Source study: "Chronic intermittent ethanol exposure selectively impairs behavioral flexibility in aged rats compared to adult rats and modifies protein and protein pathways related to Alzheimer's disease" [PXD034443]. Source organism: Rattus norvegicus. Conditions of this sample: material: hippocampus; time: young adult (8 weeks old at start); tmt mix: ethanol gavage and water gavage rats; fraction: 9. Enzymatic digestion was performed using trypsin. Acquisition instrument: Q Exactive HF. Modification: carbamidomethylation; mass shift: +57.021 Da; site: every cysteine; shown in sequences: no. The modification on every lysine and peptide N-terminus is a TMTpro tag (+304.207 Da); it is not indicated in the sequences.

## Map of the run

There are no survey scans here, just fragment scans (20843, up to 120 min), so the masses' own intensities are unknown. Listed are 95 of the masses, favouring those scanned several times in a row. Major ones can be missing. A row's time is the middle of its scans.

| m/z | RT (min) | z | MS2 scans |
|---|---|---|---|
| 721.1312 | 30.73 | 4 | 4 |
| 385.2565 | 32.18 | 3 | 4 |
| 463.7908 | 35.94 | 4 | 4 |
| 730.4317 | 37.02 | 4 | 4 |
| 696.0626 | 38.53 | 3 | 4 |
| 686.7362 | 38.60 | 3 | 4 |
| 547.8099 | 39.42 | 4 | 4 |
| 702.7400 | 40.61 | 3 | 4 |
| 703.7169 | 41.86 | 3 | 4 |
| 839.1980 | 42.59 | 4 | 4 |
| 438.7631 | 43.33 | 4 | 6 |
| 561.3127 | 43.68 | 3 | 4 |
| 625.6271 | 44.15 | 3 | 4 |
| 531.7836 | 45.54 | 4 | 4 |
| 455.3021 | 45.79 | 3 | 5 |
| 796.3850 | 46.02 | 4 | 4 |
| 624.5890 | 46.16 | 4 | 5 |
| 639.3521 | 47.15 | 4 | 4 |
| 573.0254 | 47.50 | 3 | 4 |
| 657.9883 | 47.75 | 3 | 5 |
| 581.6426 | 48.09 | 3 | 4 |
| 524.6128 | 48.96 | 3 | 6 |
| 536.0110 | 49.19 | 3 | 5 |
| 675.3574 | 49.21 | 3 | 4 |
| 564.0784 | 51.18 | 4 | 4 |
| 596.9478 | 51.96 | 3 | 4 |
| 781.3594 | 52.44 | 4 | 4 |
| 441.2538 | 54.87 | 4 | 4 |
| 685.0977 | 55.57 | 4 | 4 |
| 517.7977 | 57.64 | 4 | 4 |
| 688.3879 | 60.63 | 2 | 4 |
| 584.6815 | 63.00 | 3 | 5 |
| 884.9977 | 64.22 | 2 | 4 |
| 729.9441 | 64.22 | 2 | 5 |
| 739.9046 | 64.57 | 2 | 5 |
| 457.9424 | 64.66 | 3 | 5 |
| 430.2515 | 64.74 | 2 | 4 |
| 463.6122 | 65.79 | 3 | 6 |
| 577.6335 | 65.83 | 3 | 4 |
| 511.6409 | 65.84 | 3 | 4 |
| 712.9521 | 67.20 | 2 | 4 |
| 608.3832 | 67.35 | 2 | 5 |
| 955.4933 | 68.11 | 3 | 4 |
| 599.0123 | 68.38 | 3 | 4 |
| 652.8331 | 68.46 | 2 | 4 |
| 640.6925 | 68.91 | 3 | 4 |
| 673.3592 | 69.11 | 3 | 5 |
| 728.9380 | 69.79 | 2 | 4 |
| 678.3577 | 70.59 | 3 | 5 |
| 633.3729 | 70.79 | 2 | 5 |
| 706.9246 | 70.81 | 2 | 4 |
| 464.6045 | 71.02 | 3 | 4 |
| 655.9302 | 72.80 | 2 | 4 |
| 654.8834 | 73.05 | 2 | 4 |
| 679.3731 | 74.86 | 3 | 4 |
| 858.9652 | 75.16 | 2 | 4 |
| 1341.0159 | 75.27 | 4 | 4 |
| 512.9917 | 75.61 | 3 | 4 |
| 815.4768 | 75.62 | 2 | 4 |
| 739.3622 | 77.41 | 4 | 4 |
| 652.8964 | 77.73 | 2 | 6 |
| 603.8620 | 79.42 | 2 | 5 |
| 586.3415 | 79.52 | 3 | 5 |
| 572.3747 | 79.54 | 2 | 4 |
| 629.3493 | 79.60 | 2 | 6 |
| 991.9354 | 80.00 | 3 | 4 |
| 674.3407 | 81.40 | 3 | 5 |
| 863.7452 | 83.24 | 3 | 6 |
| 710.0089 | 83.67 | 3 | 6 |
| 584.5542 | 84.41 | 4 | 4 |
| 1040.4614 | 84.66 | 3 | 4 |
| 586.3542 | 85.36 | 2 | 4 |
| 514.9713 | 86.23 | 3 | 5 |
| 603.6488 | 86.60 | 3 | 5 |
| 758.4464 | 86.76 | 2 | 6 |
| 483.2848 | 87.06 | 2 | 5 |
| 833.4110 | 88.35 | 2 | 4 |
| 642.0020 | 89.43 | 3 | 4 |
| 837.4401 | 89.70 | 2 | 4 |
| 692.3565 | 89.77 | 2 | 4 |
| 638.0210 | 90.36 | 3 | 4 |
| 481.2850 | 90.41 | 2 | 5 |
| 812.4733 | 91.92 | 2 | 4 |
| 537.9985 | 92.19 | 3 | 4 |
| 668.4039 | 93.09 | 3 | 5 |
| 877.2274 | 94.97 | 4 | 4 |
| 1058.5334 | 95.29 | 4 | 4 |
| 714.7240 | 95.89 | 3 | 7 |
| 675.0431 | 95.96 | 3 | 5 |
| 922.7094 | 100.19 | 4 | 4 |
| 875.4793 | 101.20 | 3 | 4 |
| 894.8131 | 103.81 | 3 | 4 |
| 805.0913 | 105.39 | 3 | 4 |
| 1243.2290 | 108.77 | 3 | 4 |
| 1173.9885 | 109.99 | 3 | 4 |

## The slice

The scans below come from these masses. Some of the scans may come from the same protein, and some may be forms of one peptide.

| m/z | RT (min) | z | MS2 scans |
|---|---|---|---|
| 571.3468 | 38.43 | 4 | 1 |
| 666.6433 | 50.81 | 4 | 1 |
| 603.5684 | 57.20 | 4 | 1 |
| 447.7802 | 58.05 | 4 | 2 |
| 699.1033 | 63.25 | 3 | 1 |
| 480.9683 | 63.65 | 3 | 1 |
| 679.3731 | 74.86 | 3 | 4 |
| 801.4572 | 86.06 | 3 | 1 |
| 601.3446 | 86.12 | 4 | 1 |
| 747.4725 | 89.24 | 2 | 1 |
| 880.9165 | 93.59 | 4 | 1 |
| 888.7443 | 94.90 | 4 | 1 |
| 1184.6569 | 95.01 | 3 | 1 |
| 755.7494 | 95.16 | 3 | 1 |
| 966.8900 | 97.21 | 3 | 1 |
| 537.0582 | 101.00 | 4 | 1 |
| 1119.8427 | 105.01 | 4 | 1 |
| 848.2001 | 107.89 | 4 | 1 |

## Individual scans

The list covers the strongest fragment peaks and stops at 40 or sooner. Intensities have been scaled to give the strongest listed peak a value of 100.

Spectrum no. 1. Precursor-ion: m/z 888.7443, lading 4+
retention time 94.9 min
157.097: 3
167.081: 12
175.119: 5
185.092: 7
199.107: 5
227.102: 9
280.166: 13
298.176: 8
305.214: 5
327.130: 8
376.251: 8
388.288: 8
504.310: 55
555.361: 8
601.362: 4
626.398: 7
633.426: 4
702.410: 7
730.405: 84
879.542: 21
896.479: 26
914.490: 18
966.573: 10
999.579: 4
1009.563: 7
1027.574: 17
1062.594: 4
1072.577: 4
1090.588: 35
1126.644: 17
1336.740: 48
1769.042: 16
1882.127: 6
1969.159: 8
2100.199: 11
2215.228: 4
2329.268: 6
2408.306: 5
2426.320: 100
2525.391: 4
Ions assigned: y1 = 175.119; y5 = 555.361; y6 = 626.398; y9 = 879.542; y10 = 966.573; y13 = 1336.740; y14 = 1769.042; y15 = 1882.127; y16 = 1969.159; y17 = 2100.199; y18 = 2215.228; y20 = 2329.268; y22 = 2525.391; b1 = 376.251; b2 = 504.310; b3 = 601.362; b4 = 730.405; b6 = 914.490; b7 = 1027.574; b8 = 1126.644; b6-18 = 896.479; b7-18 = 1009.563; a4 = 702.410; a7 = 999.579; GV internal = 157.097; PS-18 internal = 167.081; PS internal = 185.092; PE-28 internal = 199.107; PE internal = 227.102; PSL-18 internal = 280.166; PSL internal = 298.176; PGGD internal = 327.130; SLK internal = 633.426; tag ion = 305.214
Interpretation: AQPEPSLVPGGDMSLKPLCSPGVAPALVR
Confidence: 0.99
Source protein: SH2 domain containing 5 (Sh2d5, A0A096MJD8)

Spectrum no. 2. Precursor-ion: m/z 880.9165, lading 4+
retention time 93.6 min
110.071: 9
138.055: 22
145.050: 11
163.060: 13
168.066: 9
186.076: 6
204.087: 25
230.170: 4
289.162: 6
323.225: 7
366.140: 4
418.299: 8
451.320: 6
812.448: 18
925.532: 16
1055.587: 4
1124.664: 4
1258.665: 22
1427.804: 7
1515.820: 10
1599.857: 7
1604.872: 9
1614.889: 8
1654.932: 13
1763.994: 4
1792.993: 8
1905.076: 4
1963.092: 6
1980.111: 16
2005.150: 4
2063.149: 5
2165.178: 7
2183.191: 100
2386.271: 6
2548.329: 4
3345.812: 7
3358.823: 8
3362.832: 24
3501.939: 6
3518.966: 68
Ions assigned: y2 = 289.162; y9 = 1055.587; b1 = 418.299; b5 = 812.448; b6 = 925.532; HexNAc fragment oxonium = 138.055; HexNAc-2H2O oxonium = 168.066; HexNAc-H2O oxonium = 186.076; HexNAc oxonium = 204.087; HexHexNAc oxonium = 366.140; Y0 = 1980.111; Y1 = 2183.191; Y2 = 2386.271; Y3 = 2548.329
Interpretation: LSYSGIPLN(HexNAc2Hex7)LTLDNR
Confidence: 0.90
Source protein: Gamma-aminobutyric acid receptor subunit beta-1 (Gabrb1, P15431)

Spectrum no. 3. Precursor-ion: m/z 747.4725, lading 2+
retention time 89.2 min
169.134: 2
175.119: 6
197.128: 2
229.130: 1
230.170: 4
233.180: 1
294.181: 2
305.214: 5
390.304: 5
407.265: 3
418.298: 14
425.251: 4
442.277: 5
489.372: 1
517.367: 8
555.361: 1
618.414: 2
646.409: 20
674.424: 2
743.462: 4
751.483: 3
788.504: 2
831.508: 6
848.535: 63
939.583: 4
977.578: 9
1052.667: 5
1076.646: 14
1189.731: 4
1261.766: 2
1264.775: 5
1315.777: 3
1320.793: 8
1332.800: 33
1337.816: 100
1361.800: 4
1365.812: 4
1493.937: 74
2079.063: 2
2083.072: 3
Ions assigned: y1 = 175.119; y4 = 442.277; y5 = 555.361; y7 = 751.483; y8 = 848.535; y9 = 977.578; y10 = 1076.646; b1 = 418.298; b2 = 517.367; b3 = 646.409; b4 = 743.462; b6 = 939.583; b7 = 1052.667; y2-17 = 229.130; y4-17 = 425.251; y8-17 = 831.508; a1 = 390.304; a2 = 489.372; a3 = 618.414; precursor = 1493.937; PV-28 internal = 169.134; PV internal = 197.128; PPV internal = 294.181; PPVL internal = 407.265; tag ion = 305.214
Interpretation: LVEPPVLPVAR
Confidence: 0.99
Source protein: RCG59981 (Elfn2, A6HSL8)

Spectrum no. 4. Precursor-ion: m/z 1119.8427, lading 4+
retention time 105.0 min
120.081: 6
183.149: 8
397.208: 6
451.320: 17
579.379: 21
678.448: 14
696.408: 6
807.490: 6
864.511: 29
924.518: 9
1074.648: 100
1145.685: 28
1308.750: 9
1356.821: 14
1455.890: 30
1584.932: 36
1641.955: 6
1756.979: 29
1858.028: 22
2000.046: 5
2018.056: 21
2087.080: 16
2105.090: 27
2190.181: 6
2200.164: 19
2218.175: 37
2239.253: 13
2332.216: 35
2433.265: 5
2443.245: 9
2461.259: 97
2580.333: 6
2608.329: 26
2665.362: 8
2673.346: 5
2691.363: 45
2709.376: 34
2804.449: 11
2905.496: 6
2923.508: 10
Ions assigned: y1 = 451.320; y2 = 579.379; y3 = 678.448; y4 = 807.490; y5 = 864.511; y7 = 1074.648; y8 = 1145.685; y9 = 1308.750; b3 = 696.408; b5 = 924.518; b6 = 1356.821; b7 = 1455.890; b8 = 1584.932; b9 = 1641.955; b10 = 1756.979; b11 = 1858.028; b12 = 2018.056; b13 = 2105.090; b14 = 2218.175; b15 = 2332.216; b16 = 2461.259; b17 = 2608.329; b18 = 2709.376; b20 = 2923.508; b12-18 = 2000.046; b13-18 = 2087.080; b14-18 = 2200.164; b16-18 = 2443.245; b18-18 = 2691.363; b19-18 = 2804.449; b20-18 = 2905.496; a14 = 2190.181; a16 = 2433.265; a17 = 2580.333; PIGE internal = 397.208; Imm-F = 120.081
Interpretation: MFILDKVEGDTCSLNEFTITGSTYAPIGEVQK
Confidence: 0.99
Source protein: Sarcoplasmic/endoplasmic reticulum calcium ATPase 2 (Atp2a2, P11507)

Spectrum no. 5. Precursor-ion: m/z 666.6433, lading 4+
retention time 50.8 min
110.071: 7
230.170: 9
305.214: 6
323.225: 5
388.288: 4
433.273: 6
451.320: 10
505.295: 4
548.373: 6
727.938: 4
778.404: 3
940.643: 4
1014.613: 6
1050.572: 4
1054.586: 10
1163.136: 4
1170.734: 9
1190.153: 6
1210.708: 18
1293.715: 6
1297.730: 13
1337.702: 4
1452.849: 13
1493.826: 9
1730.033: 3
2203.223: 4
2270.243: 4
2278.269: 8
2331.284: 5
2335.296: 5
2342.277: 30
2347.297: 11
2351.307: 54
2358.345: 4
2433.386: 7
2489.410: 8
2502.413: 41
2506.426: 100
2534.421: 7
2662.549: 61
Ions assigned: y1 = 451.320; y3 = 940.643; y5 = 1170.734; b2 = 505.295; b4 = 778.404; b5 = 1210.708; b8 = 1493.826; tag ion = 305.214
Interpretation: AESWKPADTEGKK
Confidence: 0.90
Source protein: Eukaryotic translation initiation factor 4 gamma, 3 (Eif4g3, A0A8I6A378)

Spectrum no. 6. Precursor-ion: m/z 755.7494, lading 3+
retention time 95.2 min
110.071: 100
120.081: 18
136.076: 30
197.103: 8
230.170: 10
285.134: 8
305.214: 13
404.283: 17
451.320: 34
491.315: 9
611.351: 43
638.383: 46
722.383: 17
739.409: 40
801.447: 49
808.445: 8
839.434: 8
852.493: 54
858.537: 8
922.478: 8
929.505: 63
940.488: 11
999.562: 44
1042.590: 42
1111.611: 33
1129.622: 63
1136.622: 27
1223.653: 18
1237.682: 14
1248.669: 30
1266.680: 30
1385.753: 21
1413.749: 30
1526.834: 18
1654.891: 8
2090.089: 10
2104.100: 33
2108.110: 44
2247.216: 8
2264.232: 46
Ions assigned: y1 = 451.320; y2 = 611.351; y3 = 739.409; y4 = 852.493; y5 = 999.562; y6 = 1136.622; y7 = 1223.653; b1 = 404.283; b2 = 491.315; b3 = 638.383; b4 = 801.447; b5 = 929.505; b6 = 1042.590; b7 = 1129.622; b8 = 1266.680; b9 = 1413.749; b10 = 1526.834; b11 = 1654.891; y3-17 = 722.383; y12-18^2 = 922.478; b7-18 = 1111.611; b8-18 = 1248.669; a9 = 1385.753; HF internal = 285.134; Imm-H = 110.071; Imm-F = 120.081; Imm-Y = 136.076; tag ion = 305.214
Interpretation: VSFYQLSHFLQCK
Confidence: 0.99
Source protein: Sarcoplasmic/endoplasmic reticulum calcium ATPase 2 (Atp2a2, P11507)

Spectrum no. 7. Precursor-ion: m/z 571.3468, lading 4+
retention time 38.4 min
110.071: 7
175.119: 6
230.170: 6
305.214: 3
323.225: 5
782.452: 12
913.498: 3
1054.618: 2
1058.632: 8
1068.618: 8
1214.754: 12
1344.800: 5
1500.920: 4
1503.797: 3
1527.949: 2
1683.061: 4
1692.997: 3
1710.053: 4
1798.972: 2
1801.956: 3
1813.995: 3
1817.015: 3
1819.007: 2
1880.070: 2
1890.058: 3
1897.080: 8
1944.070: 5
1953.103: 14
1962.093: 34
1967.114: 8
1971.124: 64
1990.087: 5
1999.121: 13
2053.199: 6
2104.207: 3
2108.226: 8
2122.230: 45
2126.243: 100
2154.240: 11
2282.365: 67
Ions assigned: y1 = 175.119; y8 = 782.452; y9 = 1214.754; b4 = 1068.618; b5 = 1500.920; precursor = 2282.365; tag ion = 305.214
Interpretation: EKSDKPLPAGTAR
Confidence: 0.60
Alternative assignments: anything else (0.40)
Source protein: Eukaryotic translation initiation factor 4 gamma, 3 (Eif4g3, A0A8I6A378), if the peptide is right

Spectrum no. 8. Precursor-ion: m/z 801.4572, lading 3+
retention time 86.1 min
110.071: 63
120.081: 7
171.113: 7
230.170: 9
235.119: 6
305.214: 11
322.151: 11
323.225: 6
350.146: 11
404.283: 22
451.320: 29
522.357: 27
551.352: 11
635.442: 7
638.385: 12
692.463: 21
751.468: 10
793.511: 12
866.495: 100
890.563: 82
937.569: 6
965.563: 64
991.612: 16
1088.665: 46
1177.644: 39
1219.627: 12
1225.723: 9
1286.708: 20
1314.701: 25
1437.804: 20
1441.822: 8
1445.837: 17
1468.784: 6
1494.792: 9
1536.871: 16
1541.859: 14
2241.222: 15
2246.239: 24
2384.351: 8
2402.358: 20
Ions assigned: y1 = 451.320; y2 = 522.357; y3 = 635.442; y4 = 692.463; y5 = 793.511; y6 = 890.563; y7 = 991.612; y8 = 1088.665; y9 = 1225.723; y11 = 1437.804; y12 = 1536.871; b1 = 404.283; b2 = 551.352; b3 = 638.385; b4 = 751.468; b5 = 866.495; b6 = 965.563; b8 = 1177.644; b9 = 1314.701; b11-18 = 1494.792; a6 = 937.569; a9 = 1286.708; precursor = 2402.358; GL internal = 171.113; HP internal = 235.119; PDH internal = 350.146; Imm-H = 110.071; Imm-F = 120.081; tag ion = 305.214
Interpretation: VFSLDVPDHPTPTGLAK
Confidence: 0.99
Source protein: RCG59981 (Elfn2, A6HSL8)

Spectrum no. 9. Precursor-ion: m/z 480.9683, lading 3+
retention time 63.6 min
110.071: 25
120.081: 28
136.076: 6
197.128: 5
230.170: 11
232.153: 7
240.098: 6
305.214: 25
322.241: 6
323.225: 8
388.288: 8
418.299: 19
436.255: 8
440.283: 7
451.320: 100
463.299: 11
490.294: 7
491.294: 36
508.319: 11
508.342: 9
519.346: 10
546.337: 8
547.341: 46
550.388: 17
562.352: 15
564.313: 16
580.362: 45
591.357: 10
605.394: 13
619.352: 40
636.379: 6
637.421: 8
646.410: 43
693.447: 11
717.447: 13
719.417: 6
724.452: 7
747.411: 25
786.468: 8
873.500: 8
Ions assigned: y1 = 451.320; y2 = 550.388; y3 = 637.421; y4 = 724.452; b1 = 418.299; b2 = 547.341; b3 = 646.410; b4 = 717.447; b5-18 = 786.468; b6-18 = 873.500; a2 = 519.346; tag ion = 305.214
Interpretation: IEVASSVK
Confidence: 0.99
Source protein: Sarcoplasmic/endoplasmic reticulum calcium ATPase 2 (Atp2a2, P11507)

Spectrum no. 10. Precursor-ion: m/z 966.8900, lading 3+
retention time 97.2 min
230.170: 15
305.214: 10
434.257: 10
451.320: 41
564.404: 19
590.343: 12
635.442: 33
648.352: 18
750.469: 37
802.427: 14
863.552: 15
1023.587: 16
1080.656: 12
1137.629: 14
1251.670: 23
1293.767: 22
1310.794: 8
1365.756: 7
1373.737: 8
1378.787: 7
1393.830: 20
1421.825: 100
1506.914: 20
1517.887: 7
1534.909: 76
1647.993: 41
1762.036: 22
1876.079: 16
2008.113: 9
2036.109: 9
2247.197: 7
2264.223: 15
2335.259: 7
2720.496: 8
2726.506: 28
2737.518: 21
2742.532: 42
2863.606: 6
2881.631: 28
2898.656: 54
Ions assigned: y1 = 451.320; y2 = 564.404; y3 = 635.442; y4 = 750.469; y5 = 863.552; y6 = 1023.587; y7 = 1137.629; y8 = 1251.670; b1 = 434.257; b3 = 648.352; b4 = 1080.656; b6 = 1293.767; b7 = 1421.825; b8 = 1534.909; b9 = 1647.993; b10 = 1762.036; b11 = 1876.079; b12 = 2036.109; b14 = 2264.223; b15 = 2335.259; b8-17 = 1517.887; b14-17 = 2247.197; a7 = 1393.830; a8 = 1506.914; a12 = 2008.113; precursor = 2898.656; tag ion = 305.214
Interpretation: EVDKVNQIINNCIDALK
Confidence: 0.99
Source protein: RCG59981 (Elfn2, A6HSL8)

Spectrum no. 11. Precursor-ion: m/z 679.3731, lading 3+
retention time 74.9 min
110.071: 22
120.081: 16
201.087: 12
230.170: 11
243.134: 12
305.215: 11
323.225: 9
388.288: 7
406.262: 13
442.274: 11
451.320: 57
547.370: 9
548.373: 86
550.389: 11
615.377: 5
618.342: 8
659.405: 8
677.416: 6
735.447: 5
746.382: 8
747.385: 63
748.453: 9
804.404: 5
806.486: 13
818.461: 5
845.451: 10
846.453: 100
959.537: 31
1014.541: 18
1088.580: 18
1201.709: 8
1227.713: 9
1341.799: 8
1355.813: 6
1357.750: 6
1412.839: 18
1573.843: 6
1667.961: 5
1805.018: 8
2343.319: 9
Ions assigned: y1 = 451.320; y2 = 548.373; y3 = 677.416; y4 = 748.453; b1 = 406.262; b3 = 618.342; b4 = 747.385; b5 = 846.453; b6 = 959.537; b7 = 1088.580; y3-18 = 659.405; a5 = 818.461; EA internal = 201.087; LE internal = 243.134; tag ion = 305.215
Interpretation: TPDEVLEAEAEPK
Confidence: 0.99
Source protein: Eukaryotic translation initiation factor 4 gamma, 3 (Eif4g3, A0A8I6A378)

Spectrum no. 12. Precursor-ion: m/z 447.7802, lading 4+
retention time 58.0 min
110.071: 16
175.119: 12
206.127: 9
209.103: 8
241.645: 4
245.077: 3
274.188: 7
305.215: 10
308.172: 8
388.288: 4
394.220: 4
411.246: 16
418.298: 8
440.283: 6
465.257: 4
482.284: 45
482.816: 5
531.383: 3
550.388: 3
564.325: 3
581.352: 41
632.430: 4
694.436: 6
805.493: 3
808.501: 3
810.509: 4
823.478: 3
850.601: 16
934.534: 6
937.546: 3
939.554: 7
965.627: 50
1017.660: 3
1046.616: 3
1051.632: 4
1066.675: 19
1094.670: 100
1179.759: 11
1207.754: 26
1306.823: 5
Ions assigned: y1 = 175.119; y2 = 274.188; y3 = 411.246; y3^2 = 206.127; y4 = 482.284; y4^2 = 241.645; y5 = 581.352; y6 = 694.436; y7 = 823.478; b1 = 418.298; b2 = 850.601; b3 = 965.627; b4 = 1094.670; b5 = 1207.754; b6 = 1306.823; y3-17 = 394.220; y4-17 = 465.257; y5-17 = 564.325; a4 = 1066.675; a5 = 1179.759; AH internal = 209.103; DE internal = 245.077; VAH internal = 308.172; Imm-H = 110.071; tag ion = 305.215
Interpretation: LKDEIVAHVR
Confidence: 0.99
Source protein: Complex I intermediate-associated protein 30, mitochondrial (Ndufaf1, A6HPG9)

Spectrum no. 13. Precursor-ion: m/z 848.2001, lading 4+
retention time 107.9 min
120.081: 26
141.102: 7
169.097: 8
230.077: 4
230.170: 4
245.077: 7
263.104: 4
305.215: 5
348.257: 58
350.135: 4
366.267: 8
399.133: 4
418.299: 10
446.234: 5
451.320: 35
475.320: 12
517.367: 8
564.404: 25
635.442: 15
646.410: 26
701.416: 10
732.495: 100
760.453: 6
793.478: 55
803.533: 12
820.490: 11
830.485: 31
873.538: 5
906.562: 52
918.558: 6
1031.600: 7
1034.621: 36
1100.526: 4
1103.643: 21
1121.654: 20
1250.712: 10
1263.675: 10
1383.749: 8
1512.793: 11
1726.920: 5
Ions assigned: y1 = 451.320; y2 = 564.404; y3 = 635.442; y4 = 732.495; y5 = 803.533; y6 = 918.558; b1 = 418.299; b2 = 517.367; b3 = 646.410; b4 = 793.478; b5 = 906.562; b6 = 1034.621; b7 = 1121.654; b9 = 1383.749; b10 = 1512.793; b12 = 1726.920; b7-18 = 1103.643; b8-18 = 1250.712; AP-28 internal = 141.102; AP internal = 169.097; ND internal = 230.077; DE internal = 245.077; FD internal = 263.104; SFD internal = 350.135; Imm-F = 120.081; tag ion = 305.215
Interpretation: IVEFLQSFDEITAMTGDGVNDAPALK
Confidence: 0.99
Source protein: Sarcoplasmic/endoplasmic reticulum calcium ATPase 2 (Atp2a2, P11507)

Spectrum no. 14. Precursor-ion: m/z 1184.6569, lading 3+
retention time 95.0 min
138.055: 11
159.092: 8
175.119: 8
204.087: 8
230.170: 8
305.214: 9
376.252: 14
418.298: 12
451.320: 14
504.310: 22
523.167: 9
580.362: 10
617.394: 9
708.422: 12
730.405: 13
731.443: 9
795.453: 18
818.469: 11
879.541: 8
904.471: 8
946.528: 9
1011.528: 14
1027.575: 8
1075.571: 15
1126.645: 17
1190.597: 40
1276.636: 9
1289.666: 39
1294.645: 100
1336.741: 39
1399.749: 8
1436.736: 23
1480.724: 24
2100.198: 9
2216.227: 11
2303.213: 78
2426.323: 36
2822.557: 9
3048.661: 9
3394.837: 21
Same neutral mass as scan 1, in a different charge state and at about the same time. The peaks in common include that scan's b2, b4, b7, b8, y1, y9, y13 and y17.
Ions assigned: y1 = 175.119; y9 = 879.541; y13 = 1336.741; y17 = 2100.198; y25 = 2822.557; y27 = 3048.661; b1 = 376.252; b2 = 504.310; b4 = 730.405; b7 = 1027.575; b8 = 1126.645; b16 = 2216.227; tag ion = 305.214
Interpretation: AQPEPSLVPGGDMSLKPLCSPGVAPALVR
Confidence: 0.90
Source protein: SH2 domain containing 5 (Sh2d5, A0A096MJD8)

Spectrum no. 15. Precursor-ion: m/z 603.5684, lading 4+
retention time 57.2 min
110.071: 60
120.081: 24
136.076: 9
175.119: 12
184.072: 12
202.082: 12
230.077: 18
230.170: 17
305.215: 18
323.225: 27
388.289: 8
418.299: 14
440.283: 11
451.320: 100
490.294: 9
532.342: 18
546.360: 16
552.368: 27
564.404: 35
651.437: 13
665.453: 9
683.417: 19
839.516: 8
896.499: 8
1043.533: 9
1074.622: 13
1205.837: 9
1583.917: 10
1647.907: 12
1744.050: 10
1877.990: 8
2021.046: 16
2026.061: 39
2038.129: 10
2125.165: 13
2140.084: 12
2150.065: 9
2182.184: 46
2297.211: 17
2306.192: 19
Ions assigned: y1 = 451.320; y2 = 564.404; y3 = 665.453; y5 = 839.516; y14 = 1877.990; Imm-F = 120.081; Imm-Y = 136.076; tag ion = 305.215
Interpretation: NDGSAERPYFMSSTLK
Confidence: 0.90
Source protein: Choline transporter-like protein 2 (Slc44a2, B4F795)

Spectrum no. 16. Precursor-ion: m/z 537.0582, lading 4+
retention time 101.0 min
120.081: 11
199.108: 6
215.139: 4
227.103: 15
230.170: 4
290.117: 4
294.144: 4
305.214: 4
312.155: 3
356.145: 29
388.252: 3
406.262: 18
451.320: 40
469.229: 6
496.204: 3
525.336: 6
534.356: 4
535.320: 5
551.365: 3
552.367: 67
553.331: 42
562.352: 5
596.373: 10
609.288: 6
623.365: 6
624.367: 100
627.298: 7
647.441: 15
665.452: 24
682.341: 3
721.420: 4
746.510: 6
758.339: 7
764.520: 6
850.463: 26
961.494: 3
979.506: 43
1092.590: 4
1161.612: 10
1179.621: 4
Ions assigned: y1 = 451.320; y2 = 552.367; y3 = 665.452; y4 = 764.520; b1 = 406.262; b2 = 553.331; b3 = 624.367; b4 = 721.420; b5 = 850.463; b6 = 979.506; b7 = 1092.590; b8 = 1179.621; y2-18 = 534.356; y3-18 = 647.441; y4-18 = 746.510; b2-18 = 535.320; b6-18 = 961.494; b8-18 = 1161.612; a2 = 525.336; a3 = 596.373; PE-28 internal = 199.108; LT internal = 215.139; PE internal = 227.103; SAM internal = 290.117; PEE internal = 356.145; PEEI internal = 469.229; PEEISA internal = 627.298; Imm-F = 120.081; tag ion = 305.214
Interpretation: TFAPEEISAMVLTK
Confidence: 0.99
Source protein: Endoplasmic reticulum chaperone BiP (Hspa5, P06761)

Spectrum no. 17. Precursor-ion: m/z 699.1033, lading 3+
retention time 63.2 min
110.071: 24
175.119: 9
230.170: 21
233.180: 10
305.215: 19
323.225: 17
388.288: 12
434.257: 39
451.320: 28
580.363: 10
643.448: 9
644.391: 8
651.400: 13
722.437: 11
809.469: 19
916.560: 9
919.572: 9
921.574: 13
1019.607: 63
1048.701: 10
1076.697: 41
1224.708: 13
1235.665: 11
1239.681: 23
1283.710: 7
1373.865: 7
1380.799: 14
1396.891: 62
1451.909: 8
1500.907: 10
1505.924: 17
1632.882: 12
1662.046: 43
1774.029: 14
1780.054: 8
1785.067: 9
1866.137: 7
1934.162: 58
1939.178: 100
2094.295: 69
Ions assigned: y1 = 451.320; y2 = 580.363; y3 = 651.400; y4 = 722.437; y5 = 809.469; y7 = 1019.607; y8 = 1451.909; y10 = 1662.046; b1 = 434.257; b3 = 644.391; b4 = 1076.697; b7 = 1373.865; a4 = 1048.701; PLK internal = 643.448; tag ion = 305.215
Interpretation: EPLKPLSAAEK
Confidence: 0.99
Source protein: Aftiphilin (Aftph, A0A8I5ZX25)

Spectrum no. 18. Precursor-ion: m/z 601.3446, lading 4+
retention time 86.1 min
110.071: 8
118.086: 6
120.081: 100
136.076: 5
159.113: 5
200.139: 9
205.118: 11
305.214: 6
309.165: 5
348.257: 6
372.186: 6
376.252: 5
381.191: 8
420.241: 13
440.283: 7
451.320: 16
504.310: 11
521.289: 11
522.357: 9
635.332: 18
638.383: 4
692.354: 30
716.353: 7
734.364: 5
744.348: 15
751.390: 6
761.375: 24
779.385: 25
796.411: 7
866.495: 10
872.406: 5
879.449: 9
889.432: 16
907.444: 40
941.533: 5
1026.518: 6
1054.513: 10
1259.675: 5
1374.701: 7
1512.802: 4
Same neutral mass as scan 8, at another charge and at about the same time. The peaks in common include scan 8's b3, b5, y1 and y2.
Ions assigned: y1 = 451.320; y2 = 522.357; b3 = 638.383; b5 = 866.495; b11 = 1512.802; Imm-H = 110.071; Imm-F = 120.081; tag ion = 305.214
Interpretation: VFSLDVPDHPTPTGLAK
Confidence: 0.90
Source protein: RCG59981 (Elfn2, A6HSL8)

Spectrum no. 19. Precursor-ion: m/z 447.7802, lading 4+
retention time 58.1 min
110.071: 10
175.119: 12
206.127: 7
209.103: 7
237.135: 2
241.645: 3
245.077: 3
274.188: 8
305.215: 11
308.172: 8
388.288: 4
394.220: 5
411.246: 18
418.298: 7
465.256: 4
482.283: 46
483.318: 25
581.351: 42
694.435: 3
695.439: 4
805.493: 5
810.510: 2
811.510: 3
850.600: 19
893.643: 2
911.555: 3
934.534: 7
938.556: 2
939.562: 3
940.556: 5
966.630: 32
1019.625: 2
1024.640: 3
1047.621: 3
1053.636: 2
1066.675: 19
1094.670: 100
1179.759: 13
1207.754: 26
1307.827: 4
The same precursor as scan 12 and at about the same time. Recurring here: that scan's y1, y2, y3, y3^2, y4, y4^2, y5 and y6.
Ions assigned: y1 = 175.119; y2 = 274.188; y3 = 411.246; y3^2 = 206.127; y4 = 482.283; y4^2 = 241.645; y5 = 581.351; y6 = 694.435; b1 = 418.298; b2 = 850.600; b3^2 = 483.318; b4 = 1094.670; b5 = 1207.754; y3-17 = 394.220; y4-17 = 465.256; a4 = 1066.675; a5 = 1179.759; AH internal = 209.103; HV internal = 237.135; DE internal = 245.077; VAH internal = 308.172; Imm-H = 110.071; tag ion = 305.215
Interpretation: LKDEIVAHVR
Confidence: 0.99
Source protein: Complex I intermediate-associated protein 30, mitochondrial (Ndufaf1, A6HPG9)

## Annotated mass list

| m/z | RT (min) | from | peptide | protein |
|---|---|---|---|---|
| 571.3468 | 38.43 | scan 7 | EKSDKPLPAGTAR (uncertain) | Eif4g3, if the peptide is right |
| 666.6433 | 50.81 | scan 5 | AESWKPADTEGKK | Eif4g3 |
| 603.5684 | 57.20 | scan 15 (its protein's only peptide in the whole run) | NDGSAERPYFMSSTLK | Slc44a2 (rests on one peptide) |
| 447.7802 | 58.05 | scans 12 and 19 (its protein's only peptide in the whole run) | LKDEIVAHVR | Ndufaf1 (rests on one peptide) |
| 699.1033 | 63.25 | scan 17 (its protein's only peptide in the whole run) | EPLKPLSAAEK | Aftph (rests on one peptide) |
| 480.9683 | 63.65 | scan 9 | IEVASSVK | Atp2a2 |
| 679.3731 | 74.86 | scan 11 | TPDEVLEAEAEPK | Eif4g3 |
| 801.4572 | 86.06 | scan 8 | VFSLDVPDHPTPTGLAK | Elfn2 |
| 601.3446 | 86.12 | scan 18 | VFSLDVPDHPTPTGLAK | Elfn2 |
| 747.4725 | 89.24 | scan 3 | LVEPPVLPVAR | Elfn2 |
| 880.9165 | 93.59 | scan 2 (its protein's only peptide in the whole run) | LSYSGIPLN(HexNAc2Hex7)LTLDNR | Gabrb1 (rests on one peptide) |
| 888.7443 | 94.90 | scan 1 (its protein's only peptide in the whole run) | AQPEPSLVPGGDMSLKPLCSPGVAPALVR | Sh2d5 (rests on one peptide) |
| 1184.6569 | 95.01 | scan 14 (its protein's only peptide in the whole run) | AQPEPSLVPGGDMSLKPLCSPGVAPALVR | Sh2d5 (rests on one peptide) |
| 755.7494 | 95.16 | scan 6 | VSFYQLSHFLQCK | Atp2a2 |
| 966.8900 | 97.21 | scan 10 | EVDKVNQIINNCIDALK | Elfn2 |
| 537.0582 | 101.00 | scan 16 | TFAPEEISAMVLTK | Hspa5 |
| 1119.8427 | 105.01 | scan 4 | MFILDKVEGDTCSLNEFTITGSTYAPIGEVQK | Atp2a2 |
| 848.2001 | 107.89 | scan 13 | IVEFLQSFDEITAMTGDGVNDAPALK | Atp2a2 |

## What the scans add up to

- Scans 3, 8, 10 and 18: 3 peptides of RCG59981 (Elfn2, A6HSL8). These scans cover residues 459-469, 540-556 and 642-658 of its 881 residues.
- Scans 4, 6, 9 and 13: 4 peptides of Sarcoplasmic/endoplasmic reticulum calcium ATPase 2 (Atp2a2, P11507). These scans cover residues 366-397, 604-611, 686-711 and 864-876 of its 1043 residues.
- Scans 5 and 11: 2 peptides of Eukaryotic translation initiation factor 4 gamma, 3 (Eif4g3, A0A8I6A378). These scans cover residues 703-715 and 795-807 of its 1769 residues. Scan 7 may belong here too.